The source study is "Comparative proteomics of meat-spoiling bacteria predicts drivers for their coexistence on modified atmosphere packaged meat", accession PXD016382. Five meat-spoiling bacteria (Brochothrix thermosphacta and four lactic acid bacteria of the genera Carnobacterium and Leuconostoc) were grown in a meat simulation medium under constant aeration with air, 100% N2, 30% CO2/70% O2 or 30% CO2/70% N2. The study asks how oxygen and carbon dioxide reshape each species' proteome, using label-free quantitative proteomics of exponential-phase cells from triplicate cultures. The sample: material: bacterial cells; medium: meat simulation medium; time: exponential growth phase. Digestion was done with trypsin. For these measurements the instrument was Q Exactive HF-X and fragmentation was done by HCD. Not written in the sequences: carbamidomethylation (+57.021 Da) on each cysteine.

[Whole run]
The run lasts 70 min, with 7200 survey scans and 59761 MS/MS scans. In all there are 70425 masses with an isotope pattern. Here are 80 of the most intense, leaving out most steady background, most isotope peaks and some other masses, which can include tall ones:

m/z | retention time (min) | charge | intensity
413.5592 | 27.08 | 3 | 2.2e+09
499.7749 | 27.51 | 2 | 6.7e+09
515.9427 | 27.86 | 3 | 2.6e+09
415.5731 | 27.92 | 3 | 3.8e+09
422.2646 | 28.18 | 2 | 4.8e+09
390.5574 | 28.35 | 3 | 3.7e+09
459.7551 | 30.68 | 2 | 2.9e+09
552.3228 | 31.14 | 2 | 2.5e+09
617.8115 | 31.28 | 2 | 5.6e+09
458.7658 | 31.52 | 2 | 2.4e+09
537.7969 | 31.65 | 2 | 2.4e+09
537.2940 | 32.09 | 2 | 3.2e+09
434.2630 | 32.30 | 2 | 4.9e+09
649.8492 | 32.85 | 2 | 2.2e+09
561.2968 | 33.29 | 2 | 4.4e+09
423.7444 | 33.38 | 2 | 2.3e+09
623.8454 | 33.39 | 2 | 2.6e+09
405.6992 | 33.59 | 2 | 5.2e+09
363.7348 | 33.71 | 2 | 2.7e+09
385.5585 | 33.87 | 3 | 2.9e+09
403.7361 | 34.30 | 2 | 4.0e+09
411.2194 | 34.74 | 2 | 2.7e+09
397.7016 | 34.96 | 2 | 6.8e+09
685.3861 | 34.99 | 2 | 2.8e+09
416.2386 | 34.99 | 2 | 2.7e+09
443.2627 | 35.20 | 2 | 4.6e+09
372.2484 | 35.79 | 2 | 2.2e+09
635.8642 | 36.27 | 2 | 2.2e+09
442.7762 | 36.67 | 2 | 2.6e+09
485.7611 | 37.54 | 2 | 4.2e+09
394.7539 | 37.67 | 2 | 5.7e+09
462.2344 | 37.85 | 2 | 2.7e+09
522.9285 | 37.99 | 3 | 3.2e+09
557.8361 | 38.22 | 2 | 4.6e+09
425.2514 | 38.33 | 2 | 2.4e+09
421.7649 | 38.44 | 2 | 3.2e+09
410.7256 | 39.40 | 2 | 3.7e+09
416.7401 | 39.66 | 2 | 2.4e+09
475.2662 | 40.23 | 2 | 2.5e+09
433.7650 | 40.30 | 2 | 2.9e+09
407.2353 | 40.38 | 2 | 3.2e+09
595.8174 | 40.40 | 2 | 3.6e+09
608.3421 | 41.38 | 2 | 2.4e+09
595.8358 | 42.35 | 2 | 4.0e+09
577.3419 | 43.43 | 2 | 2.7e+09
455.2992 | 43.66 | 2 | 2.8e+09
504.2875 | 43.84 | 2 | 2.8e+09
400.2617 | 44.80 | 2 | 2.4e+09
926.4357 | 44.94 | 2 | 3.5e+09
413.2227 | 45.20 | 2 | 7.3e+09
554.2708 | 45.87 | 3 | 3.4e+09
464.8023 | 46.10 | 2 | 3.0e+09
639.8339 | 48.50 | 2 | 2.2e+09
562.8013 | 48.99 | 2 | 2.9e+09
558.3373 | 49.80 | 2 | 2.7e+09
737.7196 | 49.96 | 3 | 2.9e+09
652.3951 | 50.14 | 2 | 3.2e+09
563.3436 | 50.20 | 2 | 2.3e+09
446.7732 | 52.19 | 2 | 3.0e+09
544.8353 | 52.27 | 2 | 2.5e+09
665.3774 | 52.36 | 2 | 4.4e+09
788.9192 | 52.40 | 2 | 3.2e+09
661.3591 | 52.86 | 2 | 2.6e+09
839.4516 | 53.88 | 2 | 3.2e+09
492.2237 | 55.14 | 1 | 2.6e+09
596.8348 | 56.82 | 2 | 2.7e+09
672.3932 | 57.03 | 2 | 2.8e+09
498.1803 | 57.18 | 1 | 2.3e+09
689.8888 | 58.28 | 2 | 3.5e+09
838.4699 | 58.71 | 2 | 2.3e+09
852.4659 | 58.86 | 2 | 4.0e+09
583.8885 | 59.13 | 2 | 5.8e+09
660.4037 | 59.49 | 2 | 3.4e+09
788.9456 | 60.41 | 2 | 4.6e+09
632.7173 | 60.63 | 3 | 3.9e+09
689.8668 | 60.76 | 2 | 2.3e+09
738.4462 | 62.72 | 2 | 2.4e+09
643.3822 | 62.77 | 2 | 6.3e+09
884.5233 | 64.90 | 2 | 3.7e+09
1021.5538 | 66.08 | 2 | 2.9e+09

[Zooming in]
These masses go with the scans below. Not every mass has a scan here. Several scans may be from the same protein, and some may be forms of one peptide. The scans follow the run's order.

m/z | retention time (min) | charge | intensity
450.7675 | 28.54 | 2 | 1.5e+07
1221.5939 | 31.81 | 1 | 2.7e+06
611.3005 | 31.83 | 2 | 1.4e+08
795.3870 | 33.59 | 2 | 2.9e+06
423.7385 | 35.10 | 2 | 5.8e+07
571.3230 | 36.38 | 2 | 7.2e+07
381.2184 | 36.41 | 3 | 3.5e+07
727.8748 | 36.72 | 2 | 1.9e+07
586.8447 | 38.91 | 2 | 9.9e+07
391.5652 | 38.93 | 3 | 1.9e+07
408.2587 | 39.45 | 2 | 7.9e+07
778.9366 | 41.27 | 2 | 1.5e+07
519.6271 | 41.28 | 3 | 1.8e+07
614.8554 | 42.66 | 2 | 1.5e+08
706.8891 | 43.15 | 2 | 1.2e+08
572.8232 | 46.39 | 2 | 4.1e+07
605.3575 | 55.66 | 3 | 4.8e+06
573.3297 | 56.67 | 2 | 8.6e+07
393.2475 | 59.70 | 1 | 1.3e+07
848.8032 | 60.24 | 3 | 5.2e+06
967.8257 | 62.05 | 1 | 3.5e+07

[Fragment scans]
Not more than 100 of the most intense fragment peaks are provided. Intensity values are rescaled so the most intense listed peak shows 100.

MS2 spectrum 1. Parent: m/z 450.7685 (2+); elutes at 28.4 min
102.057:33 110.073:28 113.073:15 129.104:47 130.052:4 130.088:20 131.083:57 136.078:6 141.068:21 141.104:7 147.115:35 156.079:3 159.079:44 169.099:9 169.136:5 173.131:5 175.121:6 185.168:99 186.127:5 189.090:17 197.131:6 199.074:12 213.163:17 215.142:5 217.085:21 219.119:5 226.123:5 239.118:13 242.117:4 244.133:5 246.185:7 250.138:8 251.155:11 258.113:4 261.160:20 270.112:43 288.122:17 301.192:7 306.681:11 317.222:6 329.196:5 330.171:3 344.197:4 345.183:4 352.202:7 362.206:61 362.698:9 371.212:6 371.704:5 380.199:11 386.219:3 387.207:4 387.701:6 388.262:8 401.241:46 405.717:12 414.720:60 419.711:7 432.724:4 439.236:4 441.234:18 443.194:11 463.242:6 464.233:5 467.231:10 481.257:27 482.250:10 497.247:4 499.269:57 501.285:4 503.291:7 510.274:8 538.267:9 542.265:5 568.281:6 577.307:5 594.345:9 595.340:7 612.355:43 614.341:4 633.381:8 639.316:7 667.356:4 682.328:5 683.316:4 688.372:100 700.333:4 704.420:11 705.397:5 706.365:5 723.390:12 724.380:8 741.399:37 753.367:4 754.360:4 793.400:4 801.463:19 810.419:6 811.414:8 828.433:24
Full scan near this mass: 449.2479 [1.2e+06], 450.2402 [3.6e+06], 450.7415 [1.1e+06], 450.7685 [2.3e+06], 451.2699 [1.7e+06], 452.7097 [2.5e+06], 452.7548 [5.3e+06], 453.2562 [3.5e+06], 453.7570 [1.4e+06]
Call: VIGQDAAVK (almost certain)
Fragment ions: y1-H2O at 129.104, y1-NH3 at 130.088, y1 at 147.115, a2 at 185.168, b2 at 213.163, y2 at 246.185, y3 at 317.222, y4 at 388.262, y5 at 503.291, y7 at 688.372, y8 at 801.463

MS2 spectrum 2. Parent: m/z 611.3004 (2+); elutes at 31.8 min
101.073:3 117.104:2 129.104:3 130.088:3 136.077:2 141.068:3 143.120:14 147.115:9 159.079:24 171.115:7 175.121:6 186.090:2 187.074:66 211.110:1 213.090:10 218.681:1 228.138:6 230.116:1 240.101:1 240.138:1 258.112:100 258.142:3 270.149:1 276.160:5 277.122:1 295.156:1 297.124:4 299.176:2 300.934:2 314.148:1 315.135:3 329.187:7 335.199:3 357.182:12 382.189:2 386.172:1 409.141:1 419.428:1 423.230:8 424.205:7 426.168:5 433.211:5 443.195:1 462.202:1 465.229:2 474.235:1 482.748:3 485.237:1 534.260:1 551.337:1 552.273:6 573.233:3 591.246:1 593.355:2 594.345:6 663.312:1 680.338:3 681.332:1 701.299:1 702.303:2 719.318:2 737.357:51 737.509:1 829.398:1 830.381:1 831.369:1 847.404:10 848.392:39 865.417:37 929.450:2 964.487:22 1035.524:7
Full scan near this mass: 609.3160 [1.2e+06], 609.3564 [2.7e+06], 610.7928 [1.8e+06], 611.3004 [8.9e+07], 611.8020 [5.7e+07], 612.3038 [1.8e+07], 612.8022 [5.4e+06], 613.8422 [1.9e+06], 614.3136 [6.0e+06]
Call: DAAVQGQEFEK (almost certain)
Fragment ions: imm Q at 101.073, y1-H2O at 129.104, y1-NH3 at 130.088, int(AV-CO) at 143.120, y1 at 147.115, a2 at 159.079, int(AV) at 171.115, int(QG) at 186.090, b2 at 187.074, int(VQ) at 228.138, a3 at 230.116, b3-H2O at 240.101, b3 at 258.112, y2 at 276.160, int(EF) at 277.122, int(GQE-H2O) at 297.124, int(AVQ) at 299.176, int(QGQ) at 314.148, int(GQE) at 315.135, a4 at 329.187, b4 at 357.182, y3 at 423.230, y7-H2O^2 at 424.205, y7^2 at 433.211, int(QGQE) at 443.195, int(GQEF) at 462.202, y8-NH3^2 at 474.235, y8^2 at 482.748, b5 at 485.237, y4-H2O at 534.260, y4 at 552.273, y5-NH3 at 663.312, y5 at 680.338, y6 at 737.357, y7-H2O at 847.404, y7-NH3 at 848.392, y7 at 865.417, y8 at 964.487, y9 at 1035.524

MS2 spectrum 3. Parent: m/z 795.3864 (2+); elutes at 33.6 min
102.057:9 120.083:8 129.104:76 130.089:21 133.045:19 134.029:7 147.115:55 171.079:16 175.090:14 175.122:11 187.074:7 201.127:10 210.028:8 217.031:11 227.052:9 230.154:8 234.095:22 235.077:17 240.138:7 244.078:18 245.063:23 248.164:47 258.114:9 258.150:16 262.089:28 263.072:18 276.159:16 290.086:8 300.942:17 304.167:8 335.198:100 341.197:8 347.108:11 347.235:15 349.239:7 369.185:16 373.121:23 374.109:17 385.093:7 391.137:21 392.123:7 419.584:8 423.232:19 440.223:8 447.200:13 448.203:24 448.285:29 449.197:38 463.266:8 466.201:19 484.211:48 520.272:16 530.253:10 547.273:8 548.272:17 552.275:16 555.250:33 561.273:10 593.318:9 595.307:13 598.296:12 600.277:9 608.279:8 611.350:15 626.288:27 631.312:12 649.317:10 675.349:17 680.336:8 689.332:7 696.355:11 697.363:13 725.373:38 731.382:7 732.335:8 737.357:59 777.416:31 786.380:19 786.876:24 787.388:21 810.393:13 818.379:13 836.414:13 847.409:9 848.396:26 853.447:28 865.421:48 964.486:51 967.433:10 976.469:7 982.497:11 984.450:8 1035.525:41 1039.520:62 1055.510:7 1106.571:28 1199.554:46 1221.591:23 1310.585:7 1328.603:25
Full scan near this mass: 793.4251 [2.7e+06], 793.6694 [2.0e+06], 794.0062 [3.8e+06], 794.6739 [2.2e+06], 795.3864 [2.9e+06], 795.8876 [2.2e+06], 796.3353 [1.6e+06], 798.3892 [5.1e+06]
Compared with scan 2, the neutral mass is about 368.17 Da heavier. Shared peaks include that scan's y2, y3, y4, y5, y6, y7, y8 and y9. Shifted by that mass: scan 2's b2 to 555.250 (b5 here), b3 to 626.288 (b6 here).
Call: [Gln->pyro-Glu]-QEKDAAVQGQEFEK (almost certain)
Fragment ions: imm E at 102.057, imm F at 120.083, y1-H2O at 129.104, y1-NH3 at 130.089, y1 at 147.115, int(DAA) at 258.114, y2-H2O at 258.150, y2 at 276.159, b3 at 369.185, y3 at 423.232, b4-H2O at 466.201, b4 at 484.211, y4 at 552.275, b5 at 555.250, a6 at 598.296, b6-H2O at 608.279, b6 at 626.288, y12^2 at 675.349, y5 at 680.336, y6 at 737.357, parent-H2O^2 at 786.380, parent-NH3^2 at 786.876, y7-H2O at 847.409, y7-NH3 at 848.396, y7 at 865.421, y8 at 964.486, y9 at 1035.525, y10 at 1106.571, y11 at 1221.591

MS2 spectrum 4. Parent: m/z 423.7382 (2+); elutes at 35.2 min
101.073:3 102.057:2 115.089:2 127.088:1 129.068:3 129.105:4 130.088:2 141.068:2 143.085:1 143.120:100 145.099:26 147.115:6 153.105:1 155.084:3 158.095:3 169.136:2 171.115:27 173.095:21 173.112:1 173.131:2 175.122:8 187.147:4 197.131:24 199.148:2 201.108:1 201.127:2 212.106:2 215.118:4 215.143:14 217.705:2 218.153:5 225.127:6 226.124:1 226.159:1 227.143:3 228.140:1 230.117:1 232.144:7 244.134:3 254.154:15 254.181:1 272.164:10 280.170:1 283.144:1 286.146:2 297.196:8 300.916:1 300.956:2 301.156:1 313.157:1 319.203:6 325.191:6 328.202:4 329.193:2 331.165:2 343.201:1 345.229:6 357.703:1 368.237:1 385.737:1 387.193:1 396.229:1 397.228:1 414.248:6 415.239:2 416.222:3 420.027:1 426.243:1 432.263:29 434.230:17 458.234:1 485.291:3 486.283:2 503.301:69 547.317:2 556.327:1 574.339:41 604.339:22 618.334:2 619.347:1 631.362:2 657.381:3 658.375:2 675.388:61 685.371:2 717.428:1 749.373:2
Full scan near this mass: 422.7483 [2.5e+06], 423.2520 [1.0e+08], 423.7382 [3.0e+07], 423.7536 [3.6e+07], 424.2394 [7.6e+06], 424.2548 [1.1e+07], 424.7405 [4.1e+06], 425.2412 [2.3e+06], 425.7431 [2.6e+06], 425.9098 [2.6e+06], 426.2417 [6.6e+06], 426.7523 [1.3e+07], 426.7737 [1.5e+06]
Call: ELGLDTAK (highly likely)
Fragment ions: a1 at 102.057, y1-H2O at 129.105, y1-NH3 at 130.088, y1 at 147.115, y2-NH3 at 201.127, a2 at 215.143, y2 at 218.153, b2-H2O at 225.127, a3 at 272.164, y3 at 319.203, y4-H2O at 416.222, y4 at 434.230, y5 at 547.317, y6 at 604.339, y7 at 717.428
Likely co-fragmented peptide: GITAASLGR, charge 2, m/z 423.25; its peaks: b2 at 171.115, y1 at 175.122, y2 at 232.144, b4 at 343.201, y3 at 345.229, y4 at 432.263, y5 at 503.301, y6 at 574.339, y7 at 675.388

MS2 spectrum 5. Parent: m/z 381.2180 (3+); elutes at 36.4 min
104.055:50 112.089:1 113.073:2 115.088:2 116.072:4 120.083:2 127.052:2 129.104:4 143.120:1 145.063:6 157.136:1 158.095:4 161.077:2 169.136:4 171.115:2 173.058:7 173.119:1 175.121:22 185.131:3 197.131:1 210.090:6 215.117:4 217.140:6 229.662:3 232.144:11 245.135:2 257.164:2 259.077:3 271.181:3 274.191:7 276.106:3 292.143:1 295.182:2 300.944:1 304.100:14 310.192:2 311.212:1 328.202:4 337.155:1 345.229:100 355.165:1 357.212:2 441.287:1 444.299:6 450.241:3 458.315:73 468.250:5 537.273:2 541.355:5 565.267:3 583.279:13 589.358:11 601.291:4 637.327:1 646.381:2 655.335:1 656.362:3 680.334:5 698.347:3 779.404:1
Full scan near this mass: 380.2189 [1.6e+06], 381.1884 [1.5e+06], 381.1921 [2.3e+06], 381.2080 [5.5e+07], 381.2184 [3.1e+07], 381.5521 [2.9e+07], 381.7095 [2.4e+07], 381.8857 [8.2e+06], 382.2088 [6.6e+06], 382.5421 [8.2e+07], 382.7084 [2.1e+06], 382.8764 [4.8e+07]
Call: EDKLDPVIGR (almost certain)
Fragment ions: imm R-NH3 at 112.089, int(IG-CO) at 143.120, y1-NH3 at 158.095, int(PV-CO) at 169.136, int(IG) at 171.115, y3^2 at 173.119, y1 at 175.121, int(PV) at 197.131, y2-NH3 at 215.117, y2 at 232.144, y5^2 at 271.181, b5-H2O^2 at 292.143, y3-NH3 at 328.202, y3 at 345.229, b3-H2O at 355.165, y4 at 444.299, b4-H2O at 468.250, y5 at 541.355, b5-H2O at 583.279, b5 at 601.291, b6-H2O at 680.334, b6 at 698.347, b7-H2O at 779.404
Likely co-fragmented peptide: DGMIAVR, charge 2, m/z 381.21; its peaks: b2 at 173.058, y2 at 274.191, b3 at 304.100, y4 at 458.315, y5 at 589.358, y6 at 646.381

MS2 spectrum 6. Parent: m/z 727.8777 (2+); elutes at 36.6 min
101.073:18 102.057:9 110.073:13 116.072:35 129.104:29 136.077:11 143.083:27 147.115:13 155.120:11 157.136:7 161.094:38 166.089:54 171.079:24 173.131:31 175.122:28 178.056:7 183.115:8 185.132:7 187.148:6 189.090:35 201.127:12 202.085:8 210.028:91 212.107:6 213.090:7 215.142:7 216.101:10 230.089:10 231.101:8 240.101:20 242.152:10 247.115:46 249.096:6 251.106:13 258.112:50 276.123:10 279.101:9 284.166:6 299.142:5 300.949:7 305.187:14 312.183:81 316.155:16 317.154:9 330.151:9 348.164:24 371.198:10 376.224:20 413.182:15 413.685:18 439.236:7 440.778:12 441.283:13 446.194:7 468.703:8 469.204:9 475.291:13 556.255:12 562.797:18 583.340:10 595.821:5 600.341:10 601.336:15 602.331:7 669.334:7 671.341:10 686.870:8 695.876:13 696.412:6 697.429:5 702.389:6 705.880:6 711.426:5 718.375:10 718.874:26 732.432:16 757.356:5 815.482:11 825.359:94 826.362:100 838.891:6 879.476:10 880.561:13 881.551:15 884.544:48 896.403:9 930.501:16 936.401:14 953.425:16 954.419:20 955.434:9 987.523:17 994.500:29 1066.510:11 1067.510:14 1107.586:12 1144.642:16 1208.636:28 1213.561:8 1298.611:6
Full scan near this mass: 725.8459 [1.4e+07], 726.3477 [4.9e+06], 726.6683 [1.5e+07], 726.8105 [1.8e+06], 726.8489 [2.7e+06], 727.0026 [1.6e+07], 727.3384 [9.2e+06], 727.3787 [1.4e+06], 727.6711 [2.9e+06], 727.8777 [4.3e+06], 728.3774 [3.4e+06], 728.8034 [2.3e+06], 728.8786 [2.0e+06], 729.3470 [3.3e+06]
Call: VM[Oxidation]TLDM[Oxidation]GTVVAGTK (almost certain)
Fragment ions: y1-H2O at 129.104, y1 at 147.115, b2-CH4SO at 183.115, b2 at 247.115, b3-CH4SO at 284.166, y3 at 305.187, b3-H2O at 330.151, b3 at 348.164, y4 at 376.224, y5 at 475.291, y12-H2O^2 at 595.821, y13-H2O^2 at 669.334, parent-CH4SO^2 at 695.876, parent-H2O^2 at 718.874, y8 at 732.432, y9 at 879.476, y10-CH4SO at 930.501, y10 at 994.500, y11 at 1107.586, y12-CH4SO at 1144.642, y12 at 1208.636
Likely co-fragmented peptide: STSIDYSQTEIQPGDEDHR, charge 3, m/z 726.67; its peaks: y1 at 175.122, b2 at 189.090, b3 at 276.123, y2 at 312.183, y4 at 556.255, y7 at 825.359, y8 at 953.425, y9 at 1066.510

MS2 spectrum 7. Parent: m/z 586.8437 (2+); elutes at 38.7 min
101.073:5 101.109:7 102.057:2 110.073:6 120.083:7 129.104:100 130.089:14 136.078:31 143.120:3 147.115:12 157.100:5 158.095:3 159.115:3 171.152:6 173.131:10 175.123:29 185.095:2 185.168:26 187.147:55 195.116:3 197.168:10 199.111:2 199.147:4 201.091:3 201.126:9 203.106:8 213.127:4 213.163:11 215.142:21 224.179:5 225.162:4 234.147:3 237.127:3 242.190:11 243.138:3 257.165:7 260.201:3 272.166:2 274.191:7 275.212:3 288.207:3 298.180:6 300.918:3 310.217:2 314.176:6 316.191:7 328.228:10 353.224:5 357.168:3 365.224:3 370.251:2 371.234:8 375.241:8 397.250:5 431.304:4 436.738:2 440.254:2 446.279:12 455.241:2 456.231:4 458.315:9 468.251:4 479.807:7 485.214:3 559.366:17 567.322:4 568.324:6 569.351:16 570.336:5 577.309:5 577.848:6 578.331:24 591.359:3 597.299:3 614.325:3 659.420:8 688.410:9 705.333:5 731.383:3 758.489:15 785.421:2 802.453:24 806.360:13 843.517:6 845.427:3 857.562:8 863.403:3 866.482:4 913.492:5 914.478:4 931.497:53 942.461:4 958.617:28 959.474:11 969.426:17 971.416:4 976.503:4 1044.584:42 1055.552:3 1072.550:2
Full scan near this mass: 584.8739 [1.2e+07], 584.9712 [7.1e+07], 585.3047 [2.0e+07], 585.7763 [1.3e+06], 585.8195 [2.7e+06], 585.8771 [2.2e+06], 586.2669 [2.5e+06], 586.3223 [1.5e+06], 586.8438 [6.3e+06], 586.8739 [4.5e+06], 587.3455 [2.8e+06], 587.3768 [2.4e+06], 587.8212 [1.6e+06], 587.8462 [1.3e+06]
Call: KLENELASIR (almost certain)
Fragment ions: a1 at 101.109, imm E at 102.057, y1-NH3 at 158.095, y1 at 175.123, b2-H2O at 224.179, b2-NH3 at 225.162, b2 at 242.190, int(LAS) at 272.166, y2 at 288.207, int(ELA) at 314.176, b3-H2O at 353.224, b3 at 371.234, y3 at 375.241, y4 at 446.279, b4-NH3 at 468.251, y5 at 559.366, parent-NH3^2 at 578.331, b5-NH3 at 597.299, b5 at 614.325, y6 at 688.410, y7-NH3 at 785.421, y7 at 802.453, y8-H2O at 913.492, y8-NH3 at 914.478, y8 at 931.497, y9 at 1044.584
Likely co-fragmented peptide: TITVVVEGVKK, charge 2, m/z 586.88; its peaks: y1 at 147.115, b2 at 215.142, y2 at 275.212, b3 at 316.191, y4 at 431.304, y6 at 659.420, y7 at 758.489, y8 at 857.562

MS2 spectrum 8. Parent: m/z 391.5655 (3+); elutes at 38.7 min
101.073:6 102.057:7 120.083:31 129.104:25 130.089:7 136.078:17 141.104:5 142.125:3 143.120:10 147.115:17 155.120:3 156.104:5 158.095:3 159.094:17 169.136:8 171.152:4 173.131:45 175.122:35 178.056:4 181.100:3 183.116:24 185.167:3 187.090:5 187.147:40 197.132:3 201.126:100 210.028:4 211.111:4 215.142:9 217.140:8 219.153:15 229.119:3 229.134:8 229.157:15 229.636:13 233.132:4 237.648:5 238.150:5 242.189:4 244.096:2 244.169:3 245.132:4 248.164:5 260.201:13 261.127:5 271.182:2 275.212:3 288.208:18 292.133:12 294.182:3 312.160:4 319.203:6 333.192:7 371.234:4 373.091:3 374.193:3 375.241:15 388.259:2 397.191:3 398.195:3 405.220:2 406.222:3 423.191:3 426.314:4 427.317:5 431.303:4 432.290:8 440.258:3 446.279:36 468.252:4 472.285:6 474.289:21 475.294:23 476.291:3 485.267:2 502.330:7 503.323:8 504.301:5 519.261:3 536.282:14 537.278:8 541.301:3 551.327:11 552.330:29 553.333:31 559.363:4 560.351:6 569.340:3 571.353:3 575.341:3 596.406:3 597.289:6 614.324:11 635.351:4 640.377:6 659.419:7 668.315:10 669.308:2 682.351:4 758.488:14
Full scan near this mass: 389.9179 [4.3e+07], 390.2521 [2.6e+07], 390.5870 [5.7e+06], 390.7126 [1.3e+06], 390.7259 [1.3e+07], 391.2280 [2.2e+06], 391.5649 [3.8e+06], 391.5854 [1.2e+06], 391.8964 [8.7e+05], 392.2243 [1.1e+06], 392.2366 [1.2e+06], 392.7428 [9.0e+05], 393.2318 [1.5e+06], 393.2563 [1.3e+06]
Same neutral mass as scan 7, at another charge and at about the same time. Shared peaks include scan 7's b2, b3, b5, y1, y2, y3, y4 and y5.
Call: KLENELASIR (highly likely)
Fragment ions: imm E at 102.057, y1-NH3 at 158.095, y1 at 175.122, b2 at 242.189, y2-NH3 at 271.182, y2 at 288.208, b3 at 371.234, y3 at 375.241, y4 at 446.279, b4-NH3 at 468.252, y5 at 559.363, b5 at 614.324
Likely co-fragmented peptide: TITVVVEGVKK, charge 3, m/z 391.59; its peaks: y1 at 147.115, b2 at 215.142, y2 at 275.212, y4 at 431.303, y5 at 560.351, y6 at 659.419, y7 at 758.488

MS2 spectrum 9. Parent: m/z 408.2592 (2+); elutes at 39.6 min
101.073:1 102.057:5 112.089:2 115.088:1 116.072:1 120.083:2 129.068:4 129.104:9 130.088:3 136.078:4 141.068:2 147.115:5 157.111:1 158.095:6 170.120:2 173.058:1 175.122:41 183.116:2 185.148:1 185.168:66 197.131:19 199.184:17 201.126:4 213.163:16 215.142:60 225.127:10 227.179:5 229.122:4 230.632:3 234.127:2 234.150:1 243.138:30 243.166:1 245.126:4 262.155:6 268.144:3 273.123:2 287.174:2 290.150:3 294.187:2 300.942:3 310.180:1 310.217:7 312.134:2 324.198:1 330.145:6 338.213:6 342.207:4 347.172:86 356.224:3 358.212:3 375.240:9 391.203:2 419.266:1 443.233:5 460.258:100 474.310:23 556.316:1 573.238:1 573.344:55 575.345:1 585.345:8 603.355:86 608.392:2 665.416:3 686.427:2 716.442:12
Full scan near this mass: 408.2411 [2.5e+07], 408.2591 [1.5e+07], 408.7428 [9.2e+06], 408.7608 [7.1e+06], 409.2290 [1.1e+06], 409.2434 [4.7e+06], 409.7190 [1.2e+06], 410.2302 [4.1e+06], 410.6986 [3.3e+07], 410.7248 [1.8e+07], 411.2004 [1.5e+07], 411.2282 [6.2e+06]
Call: VIEVLSR (almost certain)
Fragment ions: imm E at 102.057, imm R-NH3 at 112.089, y1-H2O at 157.111, y1-NH3 at 158.095, y1 at 175.122, a2 at 185.168, b2 at 213.163, y2-NH3 at 245.126, y2 at 262.155, b3-H2O at 324.198, b3 at 342.207, y3-NH3 at 358.212, y3 at 375.240, y4 at 474.310, y5-H2O at 585.345, y5 at 603.355, y6 at 716.442

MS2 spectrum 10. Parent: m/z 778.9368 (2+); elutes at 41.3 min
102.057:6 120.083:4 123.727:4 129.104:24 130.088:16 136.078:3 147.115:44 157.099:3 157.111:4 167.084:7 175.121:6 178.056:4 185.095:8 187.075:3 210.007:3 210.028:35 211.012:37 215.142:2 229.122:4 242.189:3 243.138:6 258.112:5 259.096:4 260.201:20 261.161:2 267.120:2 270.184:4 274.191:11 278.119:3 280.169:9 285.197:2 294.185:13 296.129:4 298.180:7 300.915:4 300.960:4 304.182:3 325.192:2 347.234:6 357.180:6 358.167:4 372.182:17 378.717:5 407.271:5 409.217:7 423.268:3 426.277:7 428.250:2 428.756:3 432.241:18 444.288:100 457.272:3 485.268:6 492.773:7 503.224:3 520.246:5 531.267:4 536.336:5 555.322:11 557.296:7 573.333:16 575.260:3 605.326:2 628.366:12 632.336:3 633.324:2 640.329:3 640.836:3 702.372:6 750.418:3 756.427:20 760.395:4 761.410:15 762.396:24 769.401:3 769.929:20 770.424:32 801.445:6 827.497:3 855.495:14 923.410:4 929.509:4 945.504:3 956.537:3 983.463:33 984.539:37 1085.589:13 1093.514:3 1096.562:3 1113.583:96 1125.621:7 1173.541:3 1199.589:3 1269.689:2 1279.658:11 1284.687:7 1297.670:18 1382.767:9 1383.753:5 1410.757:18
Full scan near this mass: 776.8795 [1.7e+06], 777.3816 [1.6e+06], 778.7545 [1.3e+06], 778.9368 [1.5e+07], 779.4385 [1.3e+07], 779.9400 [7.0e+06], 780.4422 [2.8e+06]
Call: RFQPVQVEEPSIK (almost certain)
Fragment ions: imm E at 102.057, imm F at 120.083, y1-H2O at 129.104, y1-NH3 at 130.088, y1 at 147.115, int(PS-CO) at 157.099, int(PS-H2O) at 167.084, int(PS) at 185.095, int(VE) at 229.122, y2-H2O at 242.189, int(EE) at 259.096, y2 at 260.201, int(PSI-H2O) at 280.169, int(PSI) at 298.180, b2 at 304.182, int(QPV) at 325.192, y3 at 347.234, int(QVE) at 357.180, int(VEE) at 358.167, b6^2 at 378.717, y4-H2O at 426.277, b7^2 at 428.250, b3 at 432.241, y4 at 444.288, b8^2 at 492.773, y5-H2O at 555.322, b9^2 at 557.296, y5 at 573.333, b5 at 628.366, b11-H2O^2 at 640.329, b11-H2O^2+i at 640.836, y6 at 702.372, b6 at 756.427, parent-H2O^2 at 769.929, parent-NH3^2 at 770.424, y7 at 801.445, a7 at 827.497, b7 at 855.495, y8 at 929.509, b8 at 984.539, a9 at 1085.589, b9-NH3 at 1096.562, b9 at 1113.583, y10 at 1125.621, b11-H2O at 1279.658, b11 at 1297.670, a12 at 1382.767, b12 at 1410.757

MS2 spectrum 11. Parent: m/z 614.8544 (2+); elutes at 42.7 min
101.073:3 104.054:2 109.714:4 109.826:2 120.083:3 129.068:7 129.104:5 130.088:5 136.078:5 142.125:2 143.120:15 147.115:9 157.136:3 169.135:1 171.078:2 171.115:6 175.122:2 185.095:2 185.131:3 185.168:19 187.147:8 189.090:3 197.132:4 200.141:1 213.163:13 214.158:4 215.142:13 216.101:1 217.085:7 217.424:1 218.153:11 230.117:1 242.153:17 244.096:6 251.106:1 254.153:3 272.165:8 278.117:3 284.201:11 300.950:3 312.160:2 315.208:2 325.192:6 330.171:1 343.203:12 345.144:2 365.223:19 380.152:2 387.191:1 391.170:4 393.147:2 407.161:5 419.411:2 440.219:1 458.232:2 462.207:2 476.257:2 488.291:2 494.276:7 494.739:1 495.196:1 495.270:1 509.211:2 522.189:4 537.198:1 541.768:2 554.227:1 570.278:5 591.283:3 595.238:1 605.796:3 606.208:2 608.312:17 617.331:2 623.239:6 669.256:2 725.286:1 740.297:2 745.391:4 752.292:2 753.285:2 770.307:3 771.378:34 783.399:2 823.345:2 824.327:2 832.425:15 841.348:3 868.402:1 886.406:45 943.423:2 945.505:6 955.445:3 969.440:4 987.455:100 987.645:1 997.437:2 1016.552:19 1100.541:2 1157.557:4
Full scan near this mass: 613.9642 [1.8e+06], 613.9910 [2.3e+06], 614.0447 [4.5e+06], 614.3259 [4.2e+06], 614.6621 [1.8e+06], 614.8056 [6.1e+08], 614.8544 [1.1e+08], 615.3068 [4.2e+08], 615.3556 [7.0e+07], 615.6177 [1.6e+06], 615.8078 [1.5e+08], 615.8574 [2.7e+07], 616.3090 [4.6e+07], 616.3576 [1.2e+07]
Call: VIALSQEEAIR (highly likely)
Fragment ions: imm Q at 101.073, y1 at 175.122, a2 at 185.168, b2 at 213.163, b3 at 284.201, y4 at 488.291, y5 at 617.331, y6 at 745.391, y7 at 832.425, y8 at 945.505, y9 at 1016.552
Likely co-fragmented peptide: AGITDYNEFAK, charge 2, m/z 614.81; its peaks: b2 at 129.068, y1 at 147.115, y2 at 218.153, b3 at 242.153, b4 at 343.203, y3 at 365.223, b5 at 458.232, y5 at 608.312, y6 at 771.378, y7 at 886.406, y8 at 987.455, y9 at 1100.541, y10 at 1157.557

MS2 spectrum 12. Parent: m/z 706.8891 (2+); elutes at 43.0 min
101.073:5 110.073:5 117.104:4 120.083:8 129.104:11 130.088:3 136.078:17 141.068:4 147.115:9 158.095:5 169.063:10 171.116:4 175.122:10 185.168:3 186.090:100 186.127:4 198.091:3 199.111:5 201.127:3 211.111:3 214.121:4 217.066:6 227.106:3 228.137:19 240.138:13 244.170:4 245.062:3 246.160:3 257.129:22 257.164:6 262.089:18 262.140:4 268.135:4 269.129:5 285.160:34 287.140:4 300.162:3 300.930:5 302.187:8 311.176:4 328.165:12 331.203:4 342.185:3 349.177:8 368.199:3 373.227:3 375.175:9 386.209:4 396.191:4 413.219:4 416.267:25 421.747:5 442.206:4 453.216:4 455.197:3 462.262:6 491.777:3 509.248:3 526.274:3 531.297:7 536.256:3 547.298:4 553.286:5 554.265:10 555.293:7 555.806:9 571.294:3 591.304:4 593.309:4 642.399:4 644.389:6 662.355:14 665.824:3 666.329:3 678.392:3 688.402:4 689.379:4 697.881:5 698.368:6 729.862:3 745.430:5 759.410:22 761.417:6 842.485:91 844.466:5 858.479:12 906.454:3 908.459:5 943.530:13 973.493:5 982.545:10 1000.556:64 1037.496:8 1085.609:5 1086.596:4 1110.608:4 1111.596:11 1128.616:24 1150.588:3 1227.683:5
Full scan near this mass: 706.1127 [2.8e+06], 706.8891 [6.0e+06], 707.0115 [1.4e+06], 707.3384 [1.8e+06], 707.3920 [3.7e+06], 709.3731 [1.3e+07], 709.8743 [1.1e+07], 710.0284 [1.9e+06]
Call: ANVQGTPTLDGLAR (almost certain)
Fragment ions: imm Q at 101.073, a2 at 158.095, b2-NH3 at 169.063, int(GL) at 171.116, y1 at 175.122, b2 at 186.090, int(NV-CO) at 186.127, int(TP) at 199.111, int(NV) at 214.121, int(VQ) at 228.137, y2 at 246.160, a3 at 257.164, b3-NH3 at 268.135, int(QGT-H2O) at 269.129, b3 at 285.160, int(QGT) at 287.140, int(TPT) at 300.162, int(NVQ) at 342.185, int(VQGT) at 386.209, b4-NH3 at 396.191, b4 at 413.219, y4 at 416.267, y8^2 at 421.747, b5-NH3 at 453.216, y10-H2O^2 at 491.777, y5 at 531.297, b6-H2O at 553.286, b6-NH3 at 554.265, y11-H2O^2 at 555.806, b6 at 571.294, parent-H2O^2 at 697.881, parent-NH3^2 at 698.368, y7 at 745.430, y8 at 842.485, y9 at 943.530, y10-H2O at 982.545, y10 at 1000.556, b11-NH3 at 1037.496, y11-H2O at 1110.608, y11-NH3 at 1111.596, y11 at 1128.616, b12-NH3 at 1150.588, y12 at 1227.683
Likely co-fragmented peptide: M[Oxidation]NLEM[Oxidation]VAELSDK, charge 2, m/z 706.34; its peaks: y1 at 147.115, b2 at 262.089, y3 at 349.177, b3 at 375.175, y4 at 462.262, y5 at 591.304, y7 at 761.417

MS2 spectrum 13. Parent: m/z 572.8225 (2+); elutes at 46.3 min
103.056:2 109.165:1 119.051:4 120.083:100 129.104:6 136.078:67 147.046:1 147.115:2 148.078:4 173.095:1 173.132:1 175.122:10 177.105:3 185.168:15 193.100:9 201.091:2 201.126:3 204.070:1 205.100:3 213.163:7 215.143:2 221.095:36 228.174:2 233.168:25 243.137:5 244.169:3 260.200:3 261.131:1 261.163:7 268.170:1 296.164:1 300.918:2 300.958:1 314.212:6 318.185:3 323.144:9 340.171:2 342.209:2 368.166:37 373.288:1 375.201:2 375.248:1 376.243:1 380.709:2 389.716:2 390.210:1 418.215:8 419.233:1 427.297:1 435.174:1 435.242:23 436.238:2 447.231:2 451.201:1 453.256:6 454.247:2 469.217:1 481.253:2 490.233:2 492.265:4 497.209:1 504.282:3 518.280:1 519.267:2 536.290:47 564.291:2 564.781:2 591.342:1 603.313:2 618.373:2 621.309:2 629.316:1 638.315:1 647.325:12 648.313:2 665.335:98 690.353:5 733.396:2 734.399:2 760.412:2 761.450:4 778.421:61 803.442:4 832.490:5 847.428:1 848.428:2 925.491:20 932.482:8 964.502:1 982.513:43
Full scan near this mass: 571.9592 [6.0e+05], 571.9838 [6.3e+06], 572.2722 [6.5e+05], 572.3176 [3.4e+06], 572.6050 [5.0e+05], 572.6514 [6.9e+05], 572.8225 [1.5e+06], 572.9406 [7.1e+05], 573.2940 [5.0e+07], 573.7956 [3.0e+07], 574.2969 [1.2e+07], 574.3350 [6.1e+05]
Call: VIELSIDEAR (highly likely)
Fragment ions: y1 at 175.122, a2 at 185.168, b2 at 213.163, a3 at 314.212, b3 at 342.209, y3 at 375.201, y4 at 490.233, y5 at 603.313, y6 at 690.353, y7 at 803.442, y8 at 932.482
Likely co-fragmented peptide: YGFIETPYR, charge 2, m/z 573.29; its peaks: b2 at 221.095, b3 at 368.166, y3 at 435.242, b4 at 481.253, y4 at 536.290, y5 at 665.335, y6 at 778.421, y7 at 925.491, y8 at 982.513

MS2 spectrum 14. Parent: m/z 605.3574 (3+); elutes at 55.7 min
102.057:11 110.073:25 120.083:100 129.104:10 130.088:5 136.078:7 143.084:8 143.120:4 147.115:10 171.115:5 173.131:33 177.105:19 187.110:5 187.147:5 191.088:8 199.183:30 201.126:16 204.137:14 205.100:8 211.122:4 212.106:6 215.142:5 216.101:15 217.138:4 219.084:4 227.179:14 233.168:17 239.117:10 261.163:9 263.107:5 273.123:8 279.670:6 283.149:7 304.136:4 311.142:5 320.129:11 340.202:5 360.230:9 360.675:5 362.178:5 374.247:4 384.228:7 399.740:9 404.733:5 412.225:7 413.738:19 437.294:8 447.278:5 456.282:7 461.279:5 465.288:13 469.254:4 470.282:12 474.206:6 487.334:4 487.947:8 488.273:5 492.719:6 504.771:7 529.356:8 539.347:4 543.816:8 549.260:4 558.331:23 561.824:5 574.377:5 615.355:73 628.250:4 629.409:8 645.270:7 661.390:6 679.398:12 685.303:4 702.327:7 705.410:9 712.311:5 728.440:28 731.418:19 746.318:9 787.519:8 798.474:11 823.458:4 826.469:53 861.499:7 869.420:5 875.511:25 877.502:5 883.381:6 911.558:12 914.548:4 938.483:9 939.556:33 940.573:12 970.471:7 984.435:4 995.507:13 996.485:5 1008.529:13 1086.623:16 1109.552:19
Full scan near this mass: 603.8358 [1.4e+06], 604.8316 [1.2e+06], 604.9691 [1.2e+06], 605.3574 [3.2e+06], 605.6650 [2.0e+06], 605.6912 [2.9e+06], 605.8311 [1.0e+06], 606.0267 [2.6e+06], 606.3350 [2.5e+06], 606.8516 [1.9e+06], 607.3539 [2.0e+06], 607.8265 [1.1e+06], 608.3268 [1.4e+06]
Call: PARPIGSFIFLGPTGVGK (almost certain)
Fragment ions: imm F at 120.083, y1-H2O at 129.104, y1-NH3 at 130.088, int(IG-CO) at 143.120, y1 at 147.115, int(IG) at 171.115, y2-NH3 at 187.110, y2 at 204.137, int(FI-CO) at 233.168, int(FI) at 261.163, y6^2 at 279.670, b7^2 at 340.202, y4 at 360.230, int(IFL) at 374.247, b8-H2O^2 at 404.733, int(PTGVG) at 412.225, b8^2 at 413.738, y5 at 461.279, b9^2 at 470.282, b10^2 at 543.816, y6 at 558.331, y7 at 615.355, b7-H2O at 661.390, b7 at 679.398, y8 at 728.440, a8 at 798.474, b8 at 826.469, y9 at 875.511, a9 at 911.558, b9 at 939.556, b10 at 1086.623

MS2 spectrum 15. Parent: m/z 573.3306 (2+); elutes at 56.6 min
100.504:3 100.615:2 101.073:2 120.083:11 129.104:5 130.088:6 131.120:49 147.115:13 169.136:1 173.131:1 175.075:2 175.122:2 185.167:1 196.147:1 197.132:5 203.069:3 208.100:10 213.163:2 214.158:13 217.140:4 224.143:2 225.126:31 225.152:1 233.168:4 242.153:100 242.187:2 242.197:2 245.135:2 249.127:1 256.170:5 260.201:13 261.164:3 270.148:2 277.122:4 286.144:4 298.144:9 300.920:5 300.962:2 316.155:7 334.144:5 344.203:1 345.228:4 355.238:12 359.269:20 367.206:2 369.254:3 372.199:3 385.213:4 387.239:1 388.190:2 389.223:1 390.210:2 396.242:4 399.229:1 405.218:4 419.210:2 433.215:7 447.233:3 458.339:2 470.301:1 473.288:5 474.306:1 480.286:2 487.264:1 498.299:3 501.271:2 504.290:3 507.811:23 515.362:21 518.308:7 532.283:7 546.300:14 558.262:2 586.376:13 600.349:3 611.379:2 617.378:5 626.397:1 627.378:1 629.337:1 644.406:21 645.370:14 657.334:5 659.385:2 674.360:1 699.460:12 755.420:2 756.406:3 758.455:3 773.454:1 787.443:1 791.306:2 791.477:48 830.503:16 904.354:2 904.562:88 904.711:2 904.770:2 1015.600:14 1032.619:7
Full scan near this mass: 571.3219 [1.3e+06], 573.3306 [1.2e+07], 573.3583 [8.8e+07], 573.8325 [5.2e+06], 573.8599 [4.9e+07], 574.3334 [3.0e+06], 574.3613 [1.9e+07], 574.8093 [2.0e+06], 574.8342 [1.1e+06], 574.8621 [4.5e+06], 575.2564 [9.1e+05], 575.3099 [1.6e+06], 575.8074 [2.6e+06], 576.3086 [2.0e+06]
Call: DSIMILQGLR (highly likely)
Fragment ions: imm Q at 101.073, a2 at 175.075, y1 at 175.122, b2 at 203.069, b3-H2O at 298.144, b3 at 316.155, y3 at 345.228, y4 at 473.288, y5 at 586.376, y6 at 699.460, y7 at 830.503

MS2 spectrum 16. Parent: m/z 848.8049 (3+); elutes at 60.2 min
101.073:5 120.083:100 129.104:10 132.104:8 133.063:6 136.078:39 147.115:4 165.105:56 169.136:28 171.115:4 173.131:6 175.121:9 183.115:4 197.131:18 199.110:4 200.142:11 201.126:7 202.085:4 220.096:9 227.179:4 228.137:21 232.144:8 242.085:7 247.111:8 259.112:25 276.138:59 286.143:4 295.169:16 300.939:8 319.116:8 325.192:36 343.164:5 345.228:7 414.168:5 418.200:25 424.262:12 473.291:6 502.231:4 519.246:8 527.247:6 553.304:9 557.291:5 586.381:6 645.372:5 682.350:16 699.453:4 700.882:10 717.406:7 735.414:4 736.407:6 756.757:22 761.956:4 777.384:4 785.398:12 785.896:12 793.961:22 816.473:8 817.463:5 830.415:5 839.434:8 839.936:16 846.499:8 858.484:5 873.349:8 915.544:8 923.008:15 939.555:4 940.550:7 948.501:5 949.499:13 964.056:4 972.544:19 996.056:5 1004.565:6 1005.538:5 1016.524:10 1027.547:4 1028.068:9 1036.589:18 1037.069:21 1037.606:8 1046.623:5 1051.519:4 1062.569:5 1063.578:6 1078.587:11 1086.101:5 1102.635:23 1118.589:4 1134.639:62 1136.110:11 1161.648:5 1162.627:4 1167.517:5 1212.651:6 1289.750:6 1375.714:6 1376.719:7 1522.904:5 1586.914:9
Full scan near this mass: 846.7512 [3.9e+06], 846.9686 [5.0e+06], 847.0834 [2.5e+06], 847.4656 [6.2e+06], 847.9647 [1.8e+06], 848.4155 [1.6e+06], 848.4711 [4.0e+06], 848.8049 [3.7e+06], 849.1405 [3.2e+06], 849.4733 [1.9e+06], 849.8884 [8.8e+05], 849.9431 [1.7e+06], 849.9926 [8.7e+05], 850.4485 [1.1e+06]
Call: FQPVQVEEPSIKDSIM[Oxidation]ILQGLR selected as M+1 (almost certain)
Fragment ions: imm Q at 101.073, imm F at 120.083, y1 at 175.121, b2-NH3 at 259.112, b2 at 276.138, int(QPV) at 325.192, y3 at 345.228, int(PVQV) at 424.262, y4 at 473.291, int(PVQVE) at 553.304, y5 at 586.381, y11^2 at 645.372, int(PVQVEE) at 682.350, y6 at 699.453, y20^3 at 756.757, y14-CH4SO^2 at 761.956, y14^2 at 793.961, y7 at 846.499, y15^2 at 858.484, y16^2 at 923.008, y17^2 at 972.544, b18-NH3^2 at 1027.547, y18-NH3^2 at 1028.068, y9 at 1046.623, y19^2 at 1086.101, y20-CH4SO^2 at 1102.635, y20^2 at 1134.639, y10 at 1161.648, y11 at 1289.750, y14 at 1586.914

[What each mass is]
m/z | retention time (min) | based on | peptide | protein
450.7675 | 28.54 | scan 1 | VIGQDAAVK | ATP-dependent Clp protease ATP-binding subunit (A0A1D2KCM1)
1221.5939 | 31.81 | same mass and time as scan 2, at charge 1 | DAAVQGQEFEK | ATP-dependent Clp protease ATP-binding subunit (A0A1D2KCM1)
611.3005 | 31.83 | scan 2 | DAAVQGQEFEK | ATP-dependent Clp protease ATP-binding subunit (A0A1D2KCM1)
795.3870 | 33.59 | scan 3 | [Gln->pyro-Glu]-QEKDAAVQGQEFEK | ATP-dependent Clp protease ATP-binding subunit (A0A1D2KCM1)
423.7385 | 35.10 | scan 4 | ELGLDTAK | ATP-dependent Clp protease ATP-binding subunit (A0A1D2KCM1)
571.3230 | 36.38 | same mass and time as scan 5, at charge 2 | EDKLDPVIGR | ATP-dependent Clp protease ATP-binding subunit (A0A1D2KCM1)
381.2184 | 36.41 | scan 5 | EDKLDPVIGR | ATP-dependent Clp protease ATP-binding subunit (A0A1D2KCM1)
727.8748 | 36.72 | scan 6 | VM[Oxidation]TLDM[Oxidation]GTVVAGTK | ATP-dependent Clp protease ATP-binding subunit (A0A1D2KCM1)
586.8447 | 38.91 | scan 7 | KLENELASIR | ATP-dependent Clp protease ATP-binding subunit (A0A1D2KCM1)
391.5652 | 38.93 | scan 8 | KLENELASIR | ATP-dependent Clp protease ATP-binding subunit (A0A1D2KCM1)
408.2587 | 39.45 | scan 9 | VIEVLSR | ATP-dependent Clp protease ATP-binding subunit (A0A1D2KCM1)
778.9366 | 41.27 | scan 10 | RFQPVQVEEPSIK | ATP-dependent Clp protease ATP-binding subunit (A0A1D2KCM1)
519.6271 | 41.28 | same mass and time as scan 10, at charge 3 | RFQPVQVEEPSIK | ATP-dependent Clp protease ATP-binding subunit (A0A1D2KCM1)
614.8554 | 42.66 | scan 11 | VIALSQEEAIR | ATP-dependent Clp protease ATP-binding subunit (A0A1D2KCM1)
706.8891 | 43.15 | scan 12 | ANVQGTPTLDGLAR | ATP-dependent Clp protease ATP-binding subunit (A0A1D2KCM1)
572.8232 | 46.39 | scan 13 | VIELSIDEAR | ATP-dependent Clp protease ATP-binding subunit (A0A1D2KCM1)
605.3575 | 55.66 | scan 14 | PARPIGSFIFLGPTGVGK | ATP-dependent Clp protease ATP-binding subunit (A0A1D2KCM1)
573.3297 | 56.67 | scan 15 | DSIMILQGLR | ATP-dependent Clp protease ATP-binding subunit (A0A1D2KCM1)
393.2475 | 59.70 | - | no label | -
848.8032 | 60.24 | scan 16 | FQPVQVEEPSIKDSIM[Oxidation]ILQGLR selected as M+1 | ATP-dependent Clp protease ATP-binding subunit (A0A1D2KCM1)
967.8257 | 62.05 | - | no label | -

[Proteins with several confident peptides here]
- Scans 1, 2, 3, 4, 5, 6, 7, 8, 9, 10, 11, 12, 13, 14, 15 and 16: 15 peptides of ATP-dependent Clp protease ATP-binding subunit (CNY62_06330, A0A1D2KCM1). These scans cover residues 13-23, 52-59, 87-96, 154-167, 175-184, 191-197, 238-251, 332-354, 414-437, 509-517 and 533-550 of its 833 residues.